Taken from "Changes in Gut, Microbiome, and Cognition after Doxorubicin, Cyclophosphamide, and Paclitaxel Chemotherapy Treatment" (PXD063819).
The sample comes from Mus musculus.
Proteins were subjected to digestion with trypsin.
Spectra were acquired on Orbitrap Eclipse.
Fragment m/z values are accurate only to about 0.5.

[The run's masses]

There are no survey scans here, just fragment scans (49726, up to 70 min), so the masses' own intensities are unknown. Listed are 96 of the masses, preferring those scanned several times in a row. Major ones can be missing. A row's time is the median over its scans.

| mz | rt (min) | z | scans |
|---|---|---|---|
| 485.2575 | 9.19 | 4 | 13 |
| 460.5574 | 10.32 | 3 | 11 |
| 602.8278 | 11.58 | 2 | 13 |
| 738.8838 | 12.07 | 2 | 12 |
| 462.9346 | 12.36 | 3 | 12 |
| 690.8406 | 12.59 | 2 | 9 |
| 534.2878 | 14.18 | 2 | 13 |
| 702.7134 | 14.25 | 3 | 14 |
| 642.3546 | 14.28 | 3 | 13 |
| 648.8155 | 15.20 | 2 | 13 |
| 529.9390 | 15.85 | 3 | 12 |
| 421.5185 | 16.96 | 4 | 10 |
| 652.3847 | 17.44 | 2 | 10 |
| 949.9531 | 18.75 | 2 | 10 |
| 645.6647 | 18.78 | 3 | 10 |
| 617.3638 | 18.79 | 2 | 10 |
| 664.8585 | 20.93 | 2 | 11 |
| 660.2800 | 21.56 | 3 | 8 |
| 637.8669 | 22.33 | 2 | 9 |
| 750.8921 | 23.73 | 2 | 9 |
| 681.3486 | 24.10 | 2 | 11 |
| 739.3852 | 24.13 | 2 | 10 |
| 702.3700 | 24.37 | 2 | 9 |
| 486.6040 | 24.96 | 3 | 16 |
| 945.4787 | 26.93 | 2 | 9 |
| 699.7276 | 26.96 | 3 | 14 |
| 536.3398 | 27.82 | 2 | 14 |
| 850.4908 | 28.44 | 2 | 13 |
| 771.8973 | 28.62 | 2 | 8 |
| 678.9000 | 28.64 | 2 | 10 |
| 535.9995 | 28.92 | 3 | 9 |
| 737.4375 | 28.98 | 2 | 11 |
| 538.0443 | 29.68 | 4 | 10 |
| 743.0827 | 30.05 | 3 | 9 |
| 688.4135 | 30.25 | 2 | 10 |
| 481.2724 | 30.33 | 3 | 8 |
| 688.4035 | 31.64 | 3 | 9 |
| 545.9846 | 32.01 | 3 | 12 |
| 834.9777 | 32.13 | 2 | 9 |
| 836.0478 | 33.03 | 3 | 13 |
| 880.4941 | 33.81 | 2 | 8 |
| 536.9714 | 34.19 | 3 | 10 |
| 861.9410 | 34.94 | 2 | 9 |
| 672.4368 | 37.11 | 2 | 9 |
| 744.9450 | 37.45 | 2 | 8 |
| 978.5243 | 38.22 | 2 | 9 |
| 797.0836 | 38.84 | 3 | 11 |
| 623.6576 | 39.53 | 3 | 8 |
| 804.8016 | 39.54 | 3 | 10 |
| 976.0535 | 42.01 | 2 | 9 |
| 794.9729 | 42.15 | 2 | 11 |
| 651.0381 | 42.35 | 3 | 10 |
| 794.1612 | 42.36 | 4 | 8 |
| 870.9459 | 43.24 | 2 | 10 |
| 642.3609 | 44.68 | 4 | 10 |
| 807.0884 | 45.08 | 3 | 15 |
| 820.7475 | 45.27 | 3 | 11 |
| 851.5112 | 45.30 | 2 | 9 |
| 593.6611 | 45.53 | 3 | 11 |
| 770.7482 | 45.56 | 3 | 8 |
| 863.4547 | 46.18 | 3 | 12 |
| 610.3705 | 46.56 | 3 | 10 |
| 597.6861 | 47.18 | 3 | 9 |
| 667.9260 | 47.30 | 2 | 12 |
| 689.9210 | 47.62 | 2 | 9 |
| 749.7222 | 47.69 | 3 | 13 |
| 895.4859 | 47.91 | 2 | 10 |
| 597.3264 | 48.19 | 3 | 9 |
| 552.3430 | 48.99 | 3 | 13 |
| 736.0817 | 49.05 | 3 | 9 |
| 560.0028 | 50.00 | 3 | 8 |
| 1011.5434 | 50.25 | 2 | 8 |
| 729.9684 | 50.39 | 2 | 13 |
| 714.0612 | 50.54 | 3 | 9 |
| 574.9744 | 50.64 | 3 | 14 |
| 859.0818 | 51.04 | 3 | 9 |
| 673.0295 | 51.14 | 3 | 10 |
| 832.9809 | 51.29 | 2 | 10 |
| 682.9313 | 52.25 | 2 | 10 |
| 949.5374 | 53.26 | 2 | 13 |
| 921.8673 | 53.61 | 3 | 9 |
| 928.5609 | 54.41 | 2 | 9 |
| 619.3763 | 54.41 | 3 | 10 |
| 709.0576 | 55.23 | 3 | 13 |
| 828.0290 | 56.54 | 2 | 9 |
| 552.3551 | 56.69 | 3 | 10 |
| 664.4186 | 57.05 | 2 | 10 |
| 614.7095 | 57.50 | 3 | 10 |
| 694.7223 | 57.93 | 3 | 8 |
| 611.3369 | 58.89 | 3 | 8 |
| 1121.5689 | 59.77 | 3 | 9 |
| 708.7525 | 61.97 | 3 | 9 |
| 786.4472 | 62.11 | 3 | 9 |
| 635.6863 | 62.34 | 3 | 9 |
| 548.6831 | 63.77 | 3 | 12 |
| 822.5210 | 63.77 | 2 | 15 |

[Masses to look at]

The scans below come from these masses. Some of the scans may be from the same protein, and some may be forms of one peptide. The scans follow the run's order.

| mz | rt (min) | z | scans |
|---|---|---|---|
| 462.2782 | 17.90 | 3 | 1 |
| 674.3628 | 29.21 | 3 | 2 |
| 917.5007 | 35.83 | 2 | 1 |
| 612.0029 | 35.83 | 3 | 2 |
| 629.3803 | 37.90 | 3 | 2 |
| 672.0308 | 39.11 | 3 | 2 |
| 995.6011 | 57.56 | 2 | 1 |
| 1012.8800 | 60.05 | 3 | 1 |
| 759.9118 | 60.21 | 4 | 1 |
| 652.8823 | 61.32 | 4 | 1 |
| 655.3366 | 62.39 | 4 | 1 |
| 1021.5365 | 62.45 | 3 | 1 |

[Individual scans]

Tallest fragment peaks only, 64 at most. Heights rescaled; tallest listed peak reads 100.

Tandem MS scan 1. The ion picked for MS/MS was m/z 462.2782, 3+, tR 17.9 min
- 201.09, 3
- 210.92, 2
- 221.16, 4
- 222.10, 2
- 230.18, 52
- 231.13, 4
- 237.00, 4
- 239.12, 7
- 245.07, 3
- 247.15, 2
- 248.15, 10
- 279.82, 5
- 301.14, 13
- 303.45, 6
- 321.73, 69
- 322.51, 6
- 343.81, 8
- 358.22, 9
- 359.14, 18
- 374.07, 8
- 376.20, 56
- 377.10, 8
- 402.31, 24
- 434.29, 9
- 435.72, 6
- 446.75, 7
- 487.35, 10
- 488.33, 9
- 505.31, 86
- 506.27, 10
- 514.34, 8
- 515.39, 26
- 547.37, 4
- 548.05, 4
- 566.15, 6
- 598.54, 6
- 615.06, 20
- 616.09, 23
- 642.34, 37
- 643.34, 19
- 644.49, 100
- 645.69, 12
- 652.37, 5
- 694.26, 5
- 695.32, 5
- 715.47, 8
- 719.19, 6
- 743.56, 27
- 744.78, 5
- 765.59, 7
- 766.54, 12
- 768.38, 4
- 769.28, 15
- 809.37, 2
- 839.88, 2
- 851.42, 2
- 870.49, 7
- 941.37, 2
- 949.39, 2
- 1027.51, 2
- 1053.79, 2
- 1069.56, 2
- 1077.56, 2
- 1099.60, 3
Assignment: [TMT6plex]-ATIEVHEK[TMT6plex]
Conf.: 99%
Ion assignments: y4³⁺ 248.15; b1 301.14; y3²⁺ 321.73; y1-H2O 358.22; y1-NH3 359.14; y1 376.20; y1 13C 377.10; b2 402.31; y5²⁺ 435.72; a3 or y2-H2O 487.35; y2 505.31; y2 13C 506.27; b3 515.39; y3 642.34; y3 13C 643.34; b4 644.49; b4 13C 645.69; b5 743.56; y5 870.49

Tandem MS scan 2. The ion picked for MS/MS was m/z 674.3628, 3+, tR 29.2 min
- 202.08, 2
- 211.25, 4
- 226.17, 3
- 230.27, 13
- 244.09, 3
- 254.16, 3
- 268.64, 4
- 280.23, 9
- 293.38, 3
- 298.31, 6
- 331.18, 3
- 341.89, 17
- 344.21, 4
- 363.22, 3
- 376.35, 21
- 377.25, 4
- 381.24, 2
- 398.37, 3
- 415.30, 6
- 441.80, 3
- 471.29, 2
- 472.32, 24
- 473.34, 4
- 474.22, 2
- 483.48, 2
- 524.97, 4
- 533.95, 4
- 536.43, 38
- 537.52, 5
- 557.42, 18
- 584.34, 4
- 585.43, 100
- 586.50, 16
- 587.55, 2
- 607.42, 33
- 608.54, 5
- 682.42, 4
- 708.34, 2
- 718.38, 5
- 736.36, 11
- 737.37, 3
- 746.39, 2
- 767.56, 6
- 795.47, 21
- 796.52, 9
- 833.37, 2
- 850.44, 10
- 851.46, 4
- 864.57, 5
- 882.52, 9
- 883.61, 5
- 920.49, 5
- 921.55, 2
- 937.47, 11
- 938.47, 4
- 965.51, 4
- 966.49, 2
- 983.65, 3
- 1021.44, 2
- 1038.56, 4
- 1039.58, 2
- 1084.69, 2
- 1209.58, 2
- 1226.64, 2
Assignment: [TMT6plex]-NAGLPLSTTSNEAC[Carbamidomethyl]K[TMT6plex]
Conf.: 99%
Ion assignments: b5²⁺ 341.89; b1 344.21; y1 376.35; y1 13C 377.25; b2 415.30; b7²⁺ 441.80; b3 472.32; b3 13C 473.34; b9-H2O²⁺ 533.95; y2 536.43; y2 13C 537.52; a4 557.42; b4 585.43; y3 607.42; y3 13C 608.54; b5 682.42; y4-H2O 718.38; y4 736.36; y4 13C 737.37; a6 767.56; y5 850.44; y5 13C 851.46; b7-H2O 864.57; b7 882.52; b7 13C 883.61; y6-NH3 920.49; y6-NH3 13C 921.55; y6 937.47; y6 13C 938.47; b8 983.65; y7 1038.56; y7 13C 1039.58; b9 1084.69; y9-NH3 1209.58; y9 1226.64

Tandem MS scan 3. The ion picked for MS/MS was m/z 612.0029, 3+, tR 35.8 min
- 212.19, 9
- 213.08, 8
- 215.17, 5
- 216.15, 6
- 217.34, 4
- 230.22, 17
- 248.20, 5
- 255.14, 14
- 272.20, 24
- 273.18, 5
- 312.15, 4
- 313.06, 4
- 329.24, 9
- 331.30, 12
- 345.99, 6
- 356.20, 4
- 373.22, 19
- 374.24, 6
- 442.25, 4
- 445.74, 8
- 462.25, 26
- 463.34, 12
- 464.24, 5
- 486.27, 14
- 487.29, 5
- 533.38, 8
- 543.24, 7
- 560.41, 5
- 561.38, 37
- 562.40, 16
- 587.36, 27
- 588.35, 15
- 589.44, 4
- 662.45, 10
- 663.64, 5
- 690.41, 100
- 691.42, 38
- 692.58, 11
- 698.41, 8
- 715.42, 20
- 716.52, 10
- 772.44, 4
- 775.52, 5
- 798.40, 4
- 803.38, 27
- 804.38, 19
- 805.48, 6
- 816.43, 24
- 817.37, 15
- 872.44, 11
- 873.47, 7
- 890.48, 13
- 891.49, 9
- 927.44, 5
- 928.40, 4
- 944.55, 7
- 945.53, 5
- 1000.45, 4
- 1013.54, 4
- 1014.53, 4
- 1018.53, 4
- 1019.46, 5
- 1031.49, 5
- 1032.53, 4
Assignment: [TMT6plex]-TMVELSQTQTLTPR
Conf.: 99%
Ion assignments: y2-NH3 255.14; y2 272.20; b1 331.30; y3-NH3 356.20; y3 373.22; y3 13C 374.24; b2 462.25; y4 486.27; y4 13C 487.29; a3 533.38; b3-H2O 543.24; b8²⁺ 560.41; b3 561.38; b3 13C 562.40; y5 587.36; b4 690.41; b4 13C 691.42; y6-NH3 698.41; y6 715.42; y6 13C 716.52; b5 803.38; y7 816.43; y7 13C 817.37; b6-H2O 872.44; b6-H2O 13C 873.47; b6 890.48; b6 13C 891.49; y8 944.55; y8 13C 945.53; y9-H2O 1013.54; y9-NH3 1014.53; b7 1018.53; y9 1031.49; y9 13C 1032.53

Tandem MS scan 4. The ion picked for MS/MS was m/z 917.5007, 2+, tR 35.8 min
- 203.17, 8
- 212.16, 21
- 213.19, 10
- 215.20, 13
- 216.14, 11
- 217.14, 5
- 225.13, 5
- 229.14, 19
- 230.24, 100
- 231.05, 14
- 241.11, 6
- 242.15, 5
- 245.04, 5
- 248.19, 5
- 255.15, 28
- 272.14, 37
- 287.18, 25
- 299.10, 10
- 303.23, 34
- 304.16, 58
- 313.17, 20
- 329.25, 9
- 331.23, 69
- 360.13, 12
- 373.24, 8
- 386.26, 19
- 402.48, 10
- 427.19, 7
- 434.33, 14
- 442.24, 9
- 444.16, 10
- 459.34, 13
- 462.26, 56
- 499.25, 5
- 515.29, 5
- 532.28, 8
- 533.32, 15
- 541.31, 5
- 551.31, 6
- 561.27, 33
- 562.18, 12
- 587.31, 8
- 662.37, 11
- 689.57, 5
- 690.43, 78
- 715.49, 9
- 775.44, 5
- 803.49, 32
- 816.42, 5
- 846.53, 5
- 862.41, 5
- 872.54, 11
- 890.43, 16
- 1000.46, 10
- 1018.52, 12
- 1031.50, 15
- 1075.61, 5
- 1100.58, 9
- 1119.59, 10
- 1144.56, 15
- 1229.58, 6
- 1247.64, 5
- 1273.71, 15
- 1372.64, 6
Same neutral mass as scan 3, in a different charge state and at about the same time. Recurring here: scan 3's b6, b7, y2, y3, y5, y6, y7 and y9.
Assignment: [TMT6plex]-TMVELSQTQTLTPR
Conf.: 99%
Ion assignments: y2-NH3 255.15; y2 272.14; a1 303.23; b1 331.23; y3 373.24; a2 434.33; b2-H2O 444.16; b2 462.26; a3 533.32; b3 561.27; b3 13C 562.18; y5 587.31; a4 662.37; b4 690.43; y6 715.49; a5 775.44; b5 803.49; y7 816.42; a6 862.41; b6-H2O 872.54; b6 890.43; b7-H2O 1000.46; b7 1018.52; y9 1031.50; b8 1119.59; y10 1144.56; b9-H2O 1229.58; b9 1247.64; y11 1273.71; y12 1372.64

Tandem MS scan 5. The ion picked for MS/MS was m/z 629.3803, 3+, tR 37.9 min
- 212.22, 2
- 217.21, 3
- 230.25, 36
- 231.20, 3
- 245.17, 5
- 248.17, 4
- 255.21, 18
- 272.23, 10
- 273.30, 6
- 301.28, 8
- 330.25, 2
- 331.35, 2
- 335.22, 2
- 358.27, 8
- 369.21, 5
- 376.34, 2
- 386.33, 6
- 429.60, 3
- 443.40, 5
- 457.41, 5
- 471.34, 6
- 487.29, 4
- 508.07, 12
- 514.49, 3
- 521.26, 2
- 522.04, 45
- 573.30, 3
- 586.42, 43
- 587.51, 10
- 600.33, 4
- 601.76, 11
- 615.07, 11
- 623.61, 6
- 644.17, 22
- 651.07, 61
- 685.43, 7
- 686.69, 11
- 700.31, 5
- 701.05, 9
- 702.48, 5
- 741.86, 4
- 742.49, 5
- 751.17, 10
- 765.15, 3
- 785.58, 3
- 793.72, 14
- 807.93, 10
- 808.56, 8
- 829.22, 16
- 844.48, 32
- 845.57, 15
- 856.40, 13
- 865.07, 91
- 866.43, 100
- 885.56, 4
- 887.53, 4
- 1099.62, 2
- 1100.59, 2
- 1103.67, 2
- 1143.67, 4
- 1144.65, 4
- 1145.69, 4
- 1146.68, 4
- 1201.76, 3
Assignment: [TMT6plex]-AGLDVK[TMT6plex]PFITNPR
Conf.: 99%
Ion assignments: y2-NH3 255.21; y2 272.23; b1 301.28; a2 330.25; b2 358.27; y3-NH3 369.21; y3 386.33; a3 443.40; b3 471.34; y4 487.29; b6²⁺ 522.04; b4 586.42; b4 13C 587.51; y5 600.33; y8²⁺ 601.76; b8²⁺ 644.17; y9²⁺ 651.07; b5 685.43; b10²⁺ 751.17; y11²⁺ 765.15; y12²⁺ 793.72; b11²⁺ 807.93; y7 844.48; y7 13C 845.57; b12²⁺ 856.40; y8 1201.76

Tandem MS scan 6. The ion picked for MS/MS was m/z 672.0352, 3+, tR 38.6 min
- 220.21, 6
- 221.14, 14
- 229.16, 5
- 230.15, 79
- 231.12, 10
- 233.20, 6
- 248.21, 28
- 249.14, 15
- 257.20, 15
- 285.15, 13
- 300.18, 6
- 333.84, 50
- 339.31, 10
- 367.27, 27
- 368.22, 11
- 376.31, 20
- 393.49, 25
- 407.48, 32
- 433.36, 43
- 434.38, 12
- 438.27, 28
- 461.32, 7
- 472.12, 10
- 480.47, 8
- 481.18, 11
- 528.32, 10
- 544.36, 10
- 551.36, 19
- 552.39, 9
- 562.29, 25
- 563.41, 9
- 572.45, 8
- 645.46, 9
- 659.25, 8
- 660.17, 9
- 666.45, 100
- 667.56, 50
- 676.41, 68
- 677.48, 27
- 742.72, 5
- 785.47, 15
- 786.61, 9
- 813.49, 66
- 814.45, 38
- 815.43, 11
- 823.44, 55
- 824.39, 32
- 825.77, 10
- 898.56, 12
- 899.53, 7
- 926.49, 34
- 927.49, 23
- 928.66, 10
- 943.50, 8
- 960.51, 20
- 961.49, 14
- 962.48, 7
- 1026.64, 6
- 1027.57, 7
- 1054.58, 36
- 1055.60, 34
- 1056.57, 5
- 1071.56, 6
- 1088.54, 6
Assignment: [TMT6plex]-HALDFIQHFNEGK[TMT6plex]
Conf.: 99%
Ion assignments: b4²⁺ 333.84; b1 367.27; y1 376.31; b5²⁺ 407.48; y2 433.36; y2 13C 434.38; b2 438.27; y6²⁺ 481.18; y3-H2O 544.36; b3 551.36; b3 13C 552.39; y3 562.29; y3 13C 563.41; y4 676.41; y4 13C 677.48; a5 785.47; b5 813.49; b5 13C 814.45; y5 823.44; y5 13C 824.39; b6 926.49; b6 13C 927.49; y6-NH3 943.50; y6 960.51; y6 13C 961.49; b7 1054.58; y7-NH3 1071.56; y7 1088.54

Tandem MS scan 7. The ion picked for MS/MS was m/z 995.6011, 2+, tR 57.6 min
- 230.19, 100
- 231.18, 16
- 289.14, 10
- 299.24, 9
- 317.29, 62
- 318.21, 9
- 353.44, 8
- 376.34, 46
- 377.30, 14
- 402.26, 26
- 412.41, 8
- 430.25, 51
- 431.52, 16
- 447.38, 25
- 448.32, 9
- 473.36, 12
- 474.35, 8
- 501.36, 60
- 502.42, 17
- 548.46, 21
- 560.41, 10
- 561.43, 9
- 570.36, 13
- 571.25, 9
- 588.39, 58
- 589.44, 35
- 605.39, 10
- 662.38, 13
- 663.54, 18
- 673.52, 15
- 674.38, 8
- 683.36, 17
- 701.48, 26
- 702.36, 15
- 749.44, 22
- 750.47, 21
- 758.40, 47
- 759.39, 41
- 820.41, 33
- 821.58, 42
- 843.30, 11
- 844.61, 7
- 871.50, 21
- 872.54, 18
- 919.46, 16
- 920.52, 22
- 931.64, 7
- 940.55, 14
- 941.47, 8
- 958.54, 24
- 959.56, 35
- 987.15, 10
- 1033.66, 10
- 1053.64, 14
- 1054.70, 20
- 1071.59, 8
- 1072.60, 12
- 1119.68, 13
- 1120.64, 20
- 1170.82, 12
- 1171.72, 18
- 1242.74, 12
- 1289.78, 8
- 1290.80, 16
Assignment: [TMT6plex]-SLASLGLSLVASGGTAK[TMT6plex]
Conf.: 99%
Ion assignments: a1 289.14; b1 317.29; y1 376.34; y1 13C 377.30; a2 402.26; b2-H2O 412.41; b2 430.25; y2 447.38; y2 13C 448.32; a3 473.36; b3 501.36; b3 13C 502.42; y3 548.46; a4 or y10²⁺ 560.41; b4-H2O 570.36; b4 588.39; y4 605.39; y5 662.38; a5 673.52; b5-H2O 683.36; b5 701.48; b5 13C 702.36; y6 749.44; b6 758.40; y7 820.41; b7 871.50; y8 919.46; b8-H2O 940.55; b8-H2O 13C 941.47; b8 958.54; b9-H2O 1053.64; b9 1071.59; y10 1119.68; b10 1170.82; y12 1289.78

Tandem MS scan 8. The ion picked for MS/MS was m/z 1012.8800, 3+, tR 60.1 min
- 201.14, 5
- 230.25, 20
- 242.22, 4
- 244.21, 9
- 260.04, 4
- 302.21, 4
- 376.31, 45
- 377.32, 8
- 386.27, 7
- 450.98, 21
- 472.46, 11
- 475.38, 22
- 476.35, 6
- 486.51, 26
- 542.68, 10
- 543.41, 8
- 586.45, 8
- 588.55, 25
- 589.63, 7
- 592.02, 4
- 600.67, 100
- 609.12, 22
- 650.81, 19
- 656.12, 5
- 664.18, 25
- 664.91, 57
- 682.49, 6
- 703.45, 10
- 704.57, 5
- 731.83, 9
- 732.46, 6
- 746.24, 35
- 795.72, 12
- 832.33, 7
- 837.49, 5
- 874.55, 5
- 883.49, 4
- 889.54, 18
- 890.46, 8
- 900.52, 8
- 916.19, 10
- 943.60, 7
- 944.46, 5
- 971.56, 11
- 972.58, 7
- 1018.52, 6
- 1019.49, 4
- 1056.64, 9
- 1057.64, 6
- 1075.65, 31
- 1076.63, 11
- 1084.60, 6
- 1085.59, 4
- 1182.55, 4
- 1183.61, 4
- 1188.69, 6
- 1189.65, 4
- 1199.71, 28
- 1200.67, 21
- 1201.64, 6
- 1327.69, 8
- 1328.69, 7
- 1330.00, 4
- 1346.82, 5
Assignment: [TMT6plex]-RAEISNAIDQYVTGTIGEGEDLVK[TMT6plex]
Conf.: 99%
Ion assignments: y1 376.31; y1 13C 377.32; b1 386.27; b6²⁺ 450.98; y2 475.38; y2 13C 476.35; b7²⁺ 486.51; b3 586.45; y3 588.55; y3 13C 589.63; b9²⁺ 600.67; b4-NH3 682.49; y4 703.45; y4 13C 704.57; b11²⁺ 746.24; b12²⁺ 795.72; b14²⁺ 874.55; b6-NH3 883.49; y6 889.54; y6 13C 890.46; b6 900.52; b15-H2O²⁺ 916.19; a7 943.60; b7 971.56; y7 1018.52; y7 13C 1019.49; a8 1056.64; y8 1075.65; y8 13C 1076.63; b8 1084.60; b8 13C 1085.59; y9 1188.69; y9 13C 1189.65; b9 1199.71; b9 13C 1200.67; b10 1327.69; y11 1346.82

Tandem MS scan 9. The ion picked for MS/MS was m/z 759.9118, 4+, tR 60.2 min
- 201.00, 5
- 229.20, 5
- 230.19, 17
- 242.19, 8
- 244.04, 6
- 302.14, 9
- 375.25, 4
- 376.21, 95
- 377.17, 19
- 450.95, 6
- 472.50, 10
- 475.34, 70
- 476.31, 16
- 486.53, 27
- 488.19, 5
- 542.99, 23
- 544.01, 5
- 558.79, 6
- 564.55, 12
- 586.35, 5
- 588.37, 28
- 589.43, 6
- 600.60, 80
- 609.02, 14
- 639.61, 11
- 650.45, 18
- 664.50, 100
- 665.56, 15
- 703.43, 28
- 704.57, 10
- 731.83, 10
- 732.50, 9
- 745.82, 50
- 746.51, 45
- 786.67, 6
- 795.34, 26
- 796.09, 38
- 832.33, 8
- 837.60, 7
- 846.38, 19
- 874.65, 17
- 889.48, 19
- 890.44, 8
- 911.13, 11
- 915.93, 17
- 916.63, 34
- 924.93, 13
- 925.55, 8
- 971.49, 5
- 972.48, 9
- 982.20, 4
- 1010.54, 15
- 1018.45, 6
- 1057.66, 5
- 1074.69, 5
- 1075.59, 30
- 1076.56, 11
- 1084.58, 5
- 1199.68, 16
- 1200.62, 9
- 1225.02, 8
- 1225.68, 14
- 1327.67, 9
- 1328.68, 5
The same neutral mass as scan 8, at another charge and at about the same time. The peaks in common include scan 8's b14²⁺, y1, y2, y3, y4, y6, y7 and y8.
Assignment: [TMT6plex]-RAEISNAIDQYVTGTIGEGEDLVK[TMT6plex]
Conf.: 99%
Ion assignments: y1 376.21; y1 13C 377.17; b6²⁺ 450.95; y2 475.34; y2 13C 476.31; b7²⁺ 486.53; b8²⁺ 542.99; b3 586.35; y3 588.37; y3 13C 589.43; b9²⁺ 600.60; b10²⁺ 664.50; y4 703.43; y4 13C 704.57; b11²⁺ 745.82; b12²⁺ 795.34; y5 832.33; b13²⁺ or y14-H2O²⁺ 846.38; b14²⁺ 874.65; y6 889.48; y6 13C 890.44; b15-H2O²⁺ 915.93; b15²⁺ 924.93; b7 971.49; b16-H2O²⁺ 972.48; y7 1018.45; y8-H2O 1057.66; b18²⁺ 1074.69; y8 1075.59; y8 13C 1076.56; b8 1084.58; b9 1199.68; b9 13C 1200.62; b21²⁺ 1225.02; b10 1327.67

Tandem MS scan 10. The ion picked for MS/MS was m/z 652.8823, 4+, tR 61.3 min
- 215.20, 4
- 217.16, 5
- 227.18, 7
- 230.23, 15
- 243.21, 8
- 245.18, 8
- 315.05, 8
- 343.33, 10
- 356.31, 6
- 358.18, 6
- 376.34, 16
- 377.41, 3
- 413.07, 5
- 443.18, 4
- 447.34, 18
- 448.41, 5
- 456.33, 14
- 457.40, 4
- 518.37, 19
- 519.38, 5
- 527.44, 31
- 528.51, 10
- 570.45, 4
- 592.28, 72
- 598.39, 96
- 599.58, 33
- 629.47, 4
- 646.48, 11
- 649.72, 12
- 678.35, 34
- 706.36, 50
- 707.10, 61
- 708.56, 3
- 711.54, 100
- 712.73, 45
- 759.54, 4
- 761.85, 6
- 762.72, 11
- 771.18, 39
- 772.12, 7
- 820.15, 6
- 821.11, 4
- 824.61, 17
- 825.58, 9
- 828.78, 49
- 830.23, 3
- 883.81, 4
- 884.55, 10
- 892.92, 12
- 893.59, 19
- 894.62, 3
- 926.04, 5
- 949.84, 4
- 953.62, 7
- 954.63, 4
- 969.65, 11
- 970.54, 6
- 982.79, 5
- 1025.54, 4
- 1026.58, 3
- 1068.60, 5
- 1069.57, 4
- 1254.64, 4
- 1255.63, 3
Assignment: [TMT6plex]-VIVIGIGNSGGDLAVEISHTAK[TMT6plex]
Conf.: 90%
Other contenders: [TMT6plex]-LLAALLEDEGGNGRPLLQAAK[TMT6plex] with an M+1 precursor (5%)
The fragments do not clearly separate these candidates.
Ion assignments (best match): y4²⁺ 343.33; y1 376.34; y1 13C 377.41; y2 447.34; y2 13C 448.41; y18-H2O³⁺ 646.48; y10²⁺ 649.72; y11²⁺ 707.10; b5 711.54; b5 13C 712.73; b6 824.61; b6 13C 825.58; y16²⁺ 892.92; y17²⁺ 949.84; b18-H2O²⁺ 953.62

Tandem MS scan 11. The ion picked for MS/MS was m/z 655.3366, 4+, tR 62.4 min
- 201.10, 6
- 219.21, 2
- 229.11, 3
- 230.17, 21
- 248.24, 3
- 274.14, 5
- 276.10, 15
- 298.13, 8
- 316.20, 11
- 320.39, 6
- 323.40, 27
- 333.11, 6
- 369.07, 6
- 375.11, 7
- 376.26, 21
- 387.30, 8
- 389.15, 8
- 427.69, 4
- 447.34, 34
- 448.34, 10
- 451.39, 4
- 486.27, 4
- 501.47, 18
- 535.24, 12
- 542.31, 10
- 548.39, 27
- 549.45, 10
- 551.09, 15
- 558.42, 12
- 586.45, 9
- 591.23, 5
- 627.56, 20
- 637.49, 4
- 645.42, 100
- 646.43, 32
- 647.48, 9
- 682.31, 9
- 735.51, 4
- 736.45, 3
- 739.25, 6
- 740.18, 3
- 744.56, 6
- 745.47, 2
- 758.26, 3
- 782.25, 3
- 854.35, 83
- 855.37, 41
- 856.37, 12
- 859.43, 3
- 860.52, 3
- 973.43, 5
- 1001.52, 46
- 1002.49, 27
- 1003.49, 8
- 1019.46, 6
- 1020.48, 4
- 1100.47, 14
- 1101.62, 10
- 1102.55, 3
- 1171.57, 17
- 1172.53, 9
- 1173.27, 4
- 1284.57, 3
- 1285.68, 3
Assignment: [TMT6plex]-MSSFGDFVALSDIC[Carbamidomethyl]DVPTAK[TMT6plex]
Conf.: 99%
Ion assignments: y4²⁺ 323.40; y1 376.26; y2 447.34; b7²⁺ or y7-H2O²⁺ 501.47; b3 535.24; y3 548.39; y3 13C 549.45; b9²⁺ 586.45; y4 645.42; y4 13C 646.43; b4 682.31; b5 739.25; b5 13C 740.18; y5 744.56; y5 13C 745.47; b6 854.35; b6 13C 855.37; y6 859.43; a7 973.43; b7 1001.52; y7 1019.46; y7 13C 1020.48; b8 1100.47; b8 13C 1101.62; b9 1171.57; b9 13C 1172.53; b10 1284.57; b10 13C 1285.68

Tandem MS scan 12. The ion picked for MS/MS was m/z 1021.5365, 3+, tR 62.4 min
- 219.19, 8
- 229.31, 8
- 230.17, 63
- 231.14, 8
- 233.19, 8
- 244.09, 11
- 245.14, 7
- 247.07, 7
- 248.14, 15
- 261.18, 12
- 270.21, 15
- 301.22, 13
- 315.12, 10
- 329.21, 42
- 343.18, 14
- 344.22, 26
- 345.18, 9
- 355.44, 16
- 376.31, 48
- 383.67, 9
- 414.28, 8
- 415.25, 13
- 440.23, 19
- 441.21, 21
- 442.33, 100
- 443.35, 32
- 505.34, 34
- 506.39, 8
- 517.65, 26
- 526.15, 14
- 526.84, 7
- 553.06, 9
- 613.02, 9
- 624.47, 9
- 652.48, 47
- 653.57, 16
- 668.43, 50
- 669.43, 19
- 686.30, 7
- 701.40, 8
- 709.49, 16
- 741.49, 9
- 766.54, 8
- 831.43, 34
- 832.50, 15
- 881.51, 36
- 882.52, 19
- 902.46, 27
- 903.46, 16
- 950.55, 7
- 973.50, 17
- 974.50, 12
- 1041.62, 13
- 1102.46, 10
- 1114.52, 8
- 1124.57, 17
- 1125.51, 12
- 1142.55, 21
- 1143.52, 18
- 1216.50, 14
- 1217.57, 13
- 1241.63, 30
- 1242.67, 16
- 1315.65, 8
Assignment: [TMT6plex]-VIPLGGDC[Carbamidomethyl]TVYPVFVNEAAYYEK[TMT6plex]
Conf.: 99%
Ion assignments: a1 301.22; b1 329.21; y1 376.31; a2 414.28; b2 442.33; b2 13C 443.35; y2 505.34; y2 13C 506.39; a4 624.47; b4 652.48; b4 13C 653.57; y3 668.43; y3 13C 669.43; b5 709.49; b6 766.54; y4 831.43; y4 13C 832.50; b7 881.51; b7 13C 882.52; y5 902.46; y5 13C 903.46; y6 973.50; y6 13C 974.50; b8 1041.62; y7 1102.46; b9-H2O 1124.57; b9-H2O 13C 1125.51; b9 1142.55; b9 13C 1143.52; y8 1216.50; y8 13C 1217.57; b10 1241.63; b10 13C 1242.67; y9 1315.65

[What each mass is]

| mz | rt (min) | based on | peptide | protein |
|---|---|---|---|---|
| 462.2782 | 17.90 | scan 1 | [TMT6plex]-ATIEVHEK[TMT6plex] | Chl1 |
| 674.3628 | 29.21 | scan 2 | [TMT6plex]-NAGLPLSTTSNEAC[Carbamidomethyl]K[TMT6plex] | Ttc38 |
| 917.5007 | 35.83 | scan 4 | [TMT6plex]-TMVELSQTQTLTPR | Ttc38 |
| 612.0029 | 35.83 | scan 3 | [TMT6plex]-TMVELSQTQTLTPR | Ttc38 |
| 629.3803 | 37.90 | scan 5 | [TMT6plex]-AGLDVK[TMT6plex]PFITNPR | Aspa |
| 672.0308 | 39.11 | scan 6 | [TMT6plex]-HALDFIQHFNEGK[TMT6plex] | Aspa |
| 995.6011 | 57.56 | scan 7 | [TMT6plex]-SLASLGLSLVASGGTAK[TMT6plex] | Atic |
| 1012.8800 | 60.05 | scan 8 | [TMT6plex]-RAEISNAIDQYVTGTIGEGEDLVK[TMT6plex] | Atic |
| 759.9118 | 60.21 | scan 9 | [TMT6plex]-RAEISNAIDQYVTGTIGEGEDLVK[TMT6plex] | Atic |
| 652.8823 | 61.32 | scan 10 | [TMT6plex]-VIVIGIGNSGGDLAVEISHTAK[TMT6plex] | Fmo5 |
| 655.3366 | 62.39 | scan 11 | [TMT6plex]-MSSFGDFVALSDIC[Carbamidomethyl]DVPTAK[TMT6plex] | Atic |
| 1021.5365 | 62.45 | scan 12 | [TMT6plex]-VIPLGGDC[Carbamidomethyl]TVYPVFVNEAAYYEK[TMT6plex] | Aspa |

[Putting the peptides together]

- Scans 2, 3 and 4: 2 peptides of Tetratricopeptide repeat protein 38 (Ttc38, A3KMP2). These scans cover residues 11-25 and 91-104 of its 465 residues.
- Scans 5, 6 and 12: 3 peptides of Aspartoacylase (Aspa, Q8R3P0). These scans cover residues 43-55, 200-212 and 268-290 of its 312 residues.
- Scans 7, 8, 9 and 11: 3 peptides of Bifunctional purine biosynthesis protein ATIC (Atic, Q9CWJ9). These scans cover residues 23-39, 312-331 and 484-507 of its 592 residues.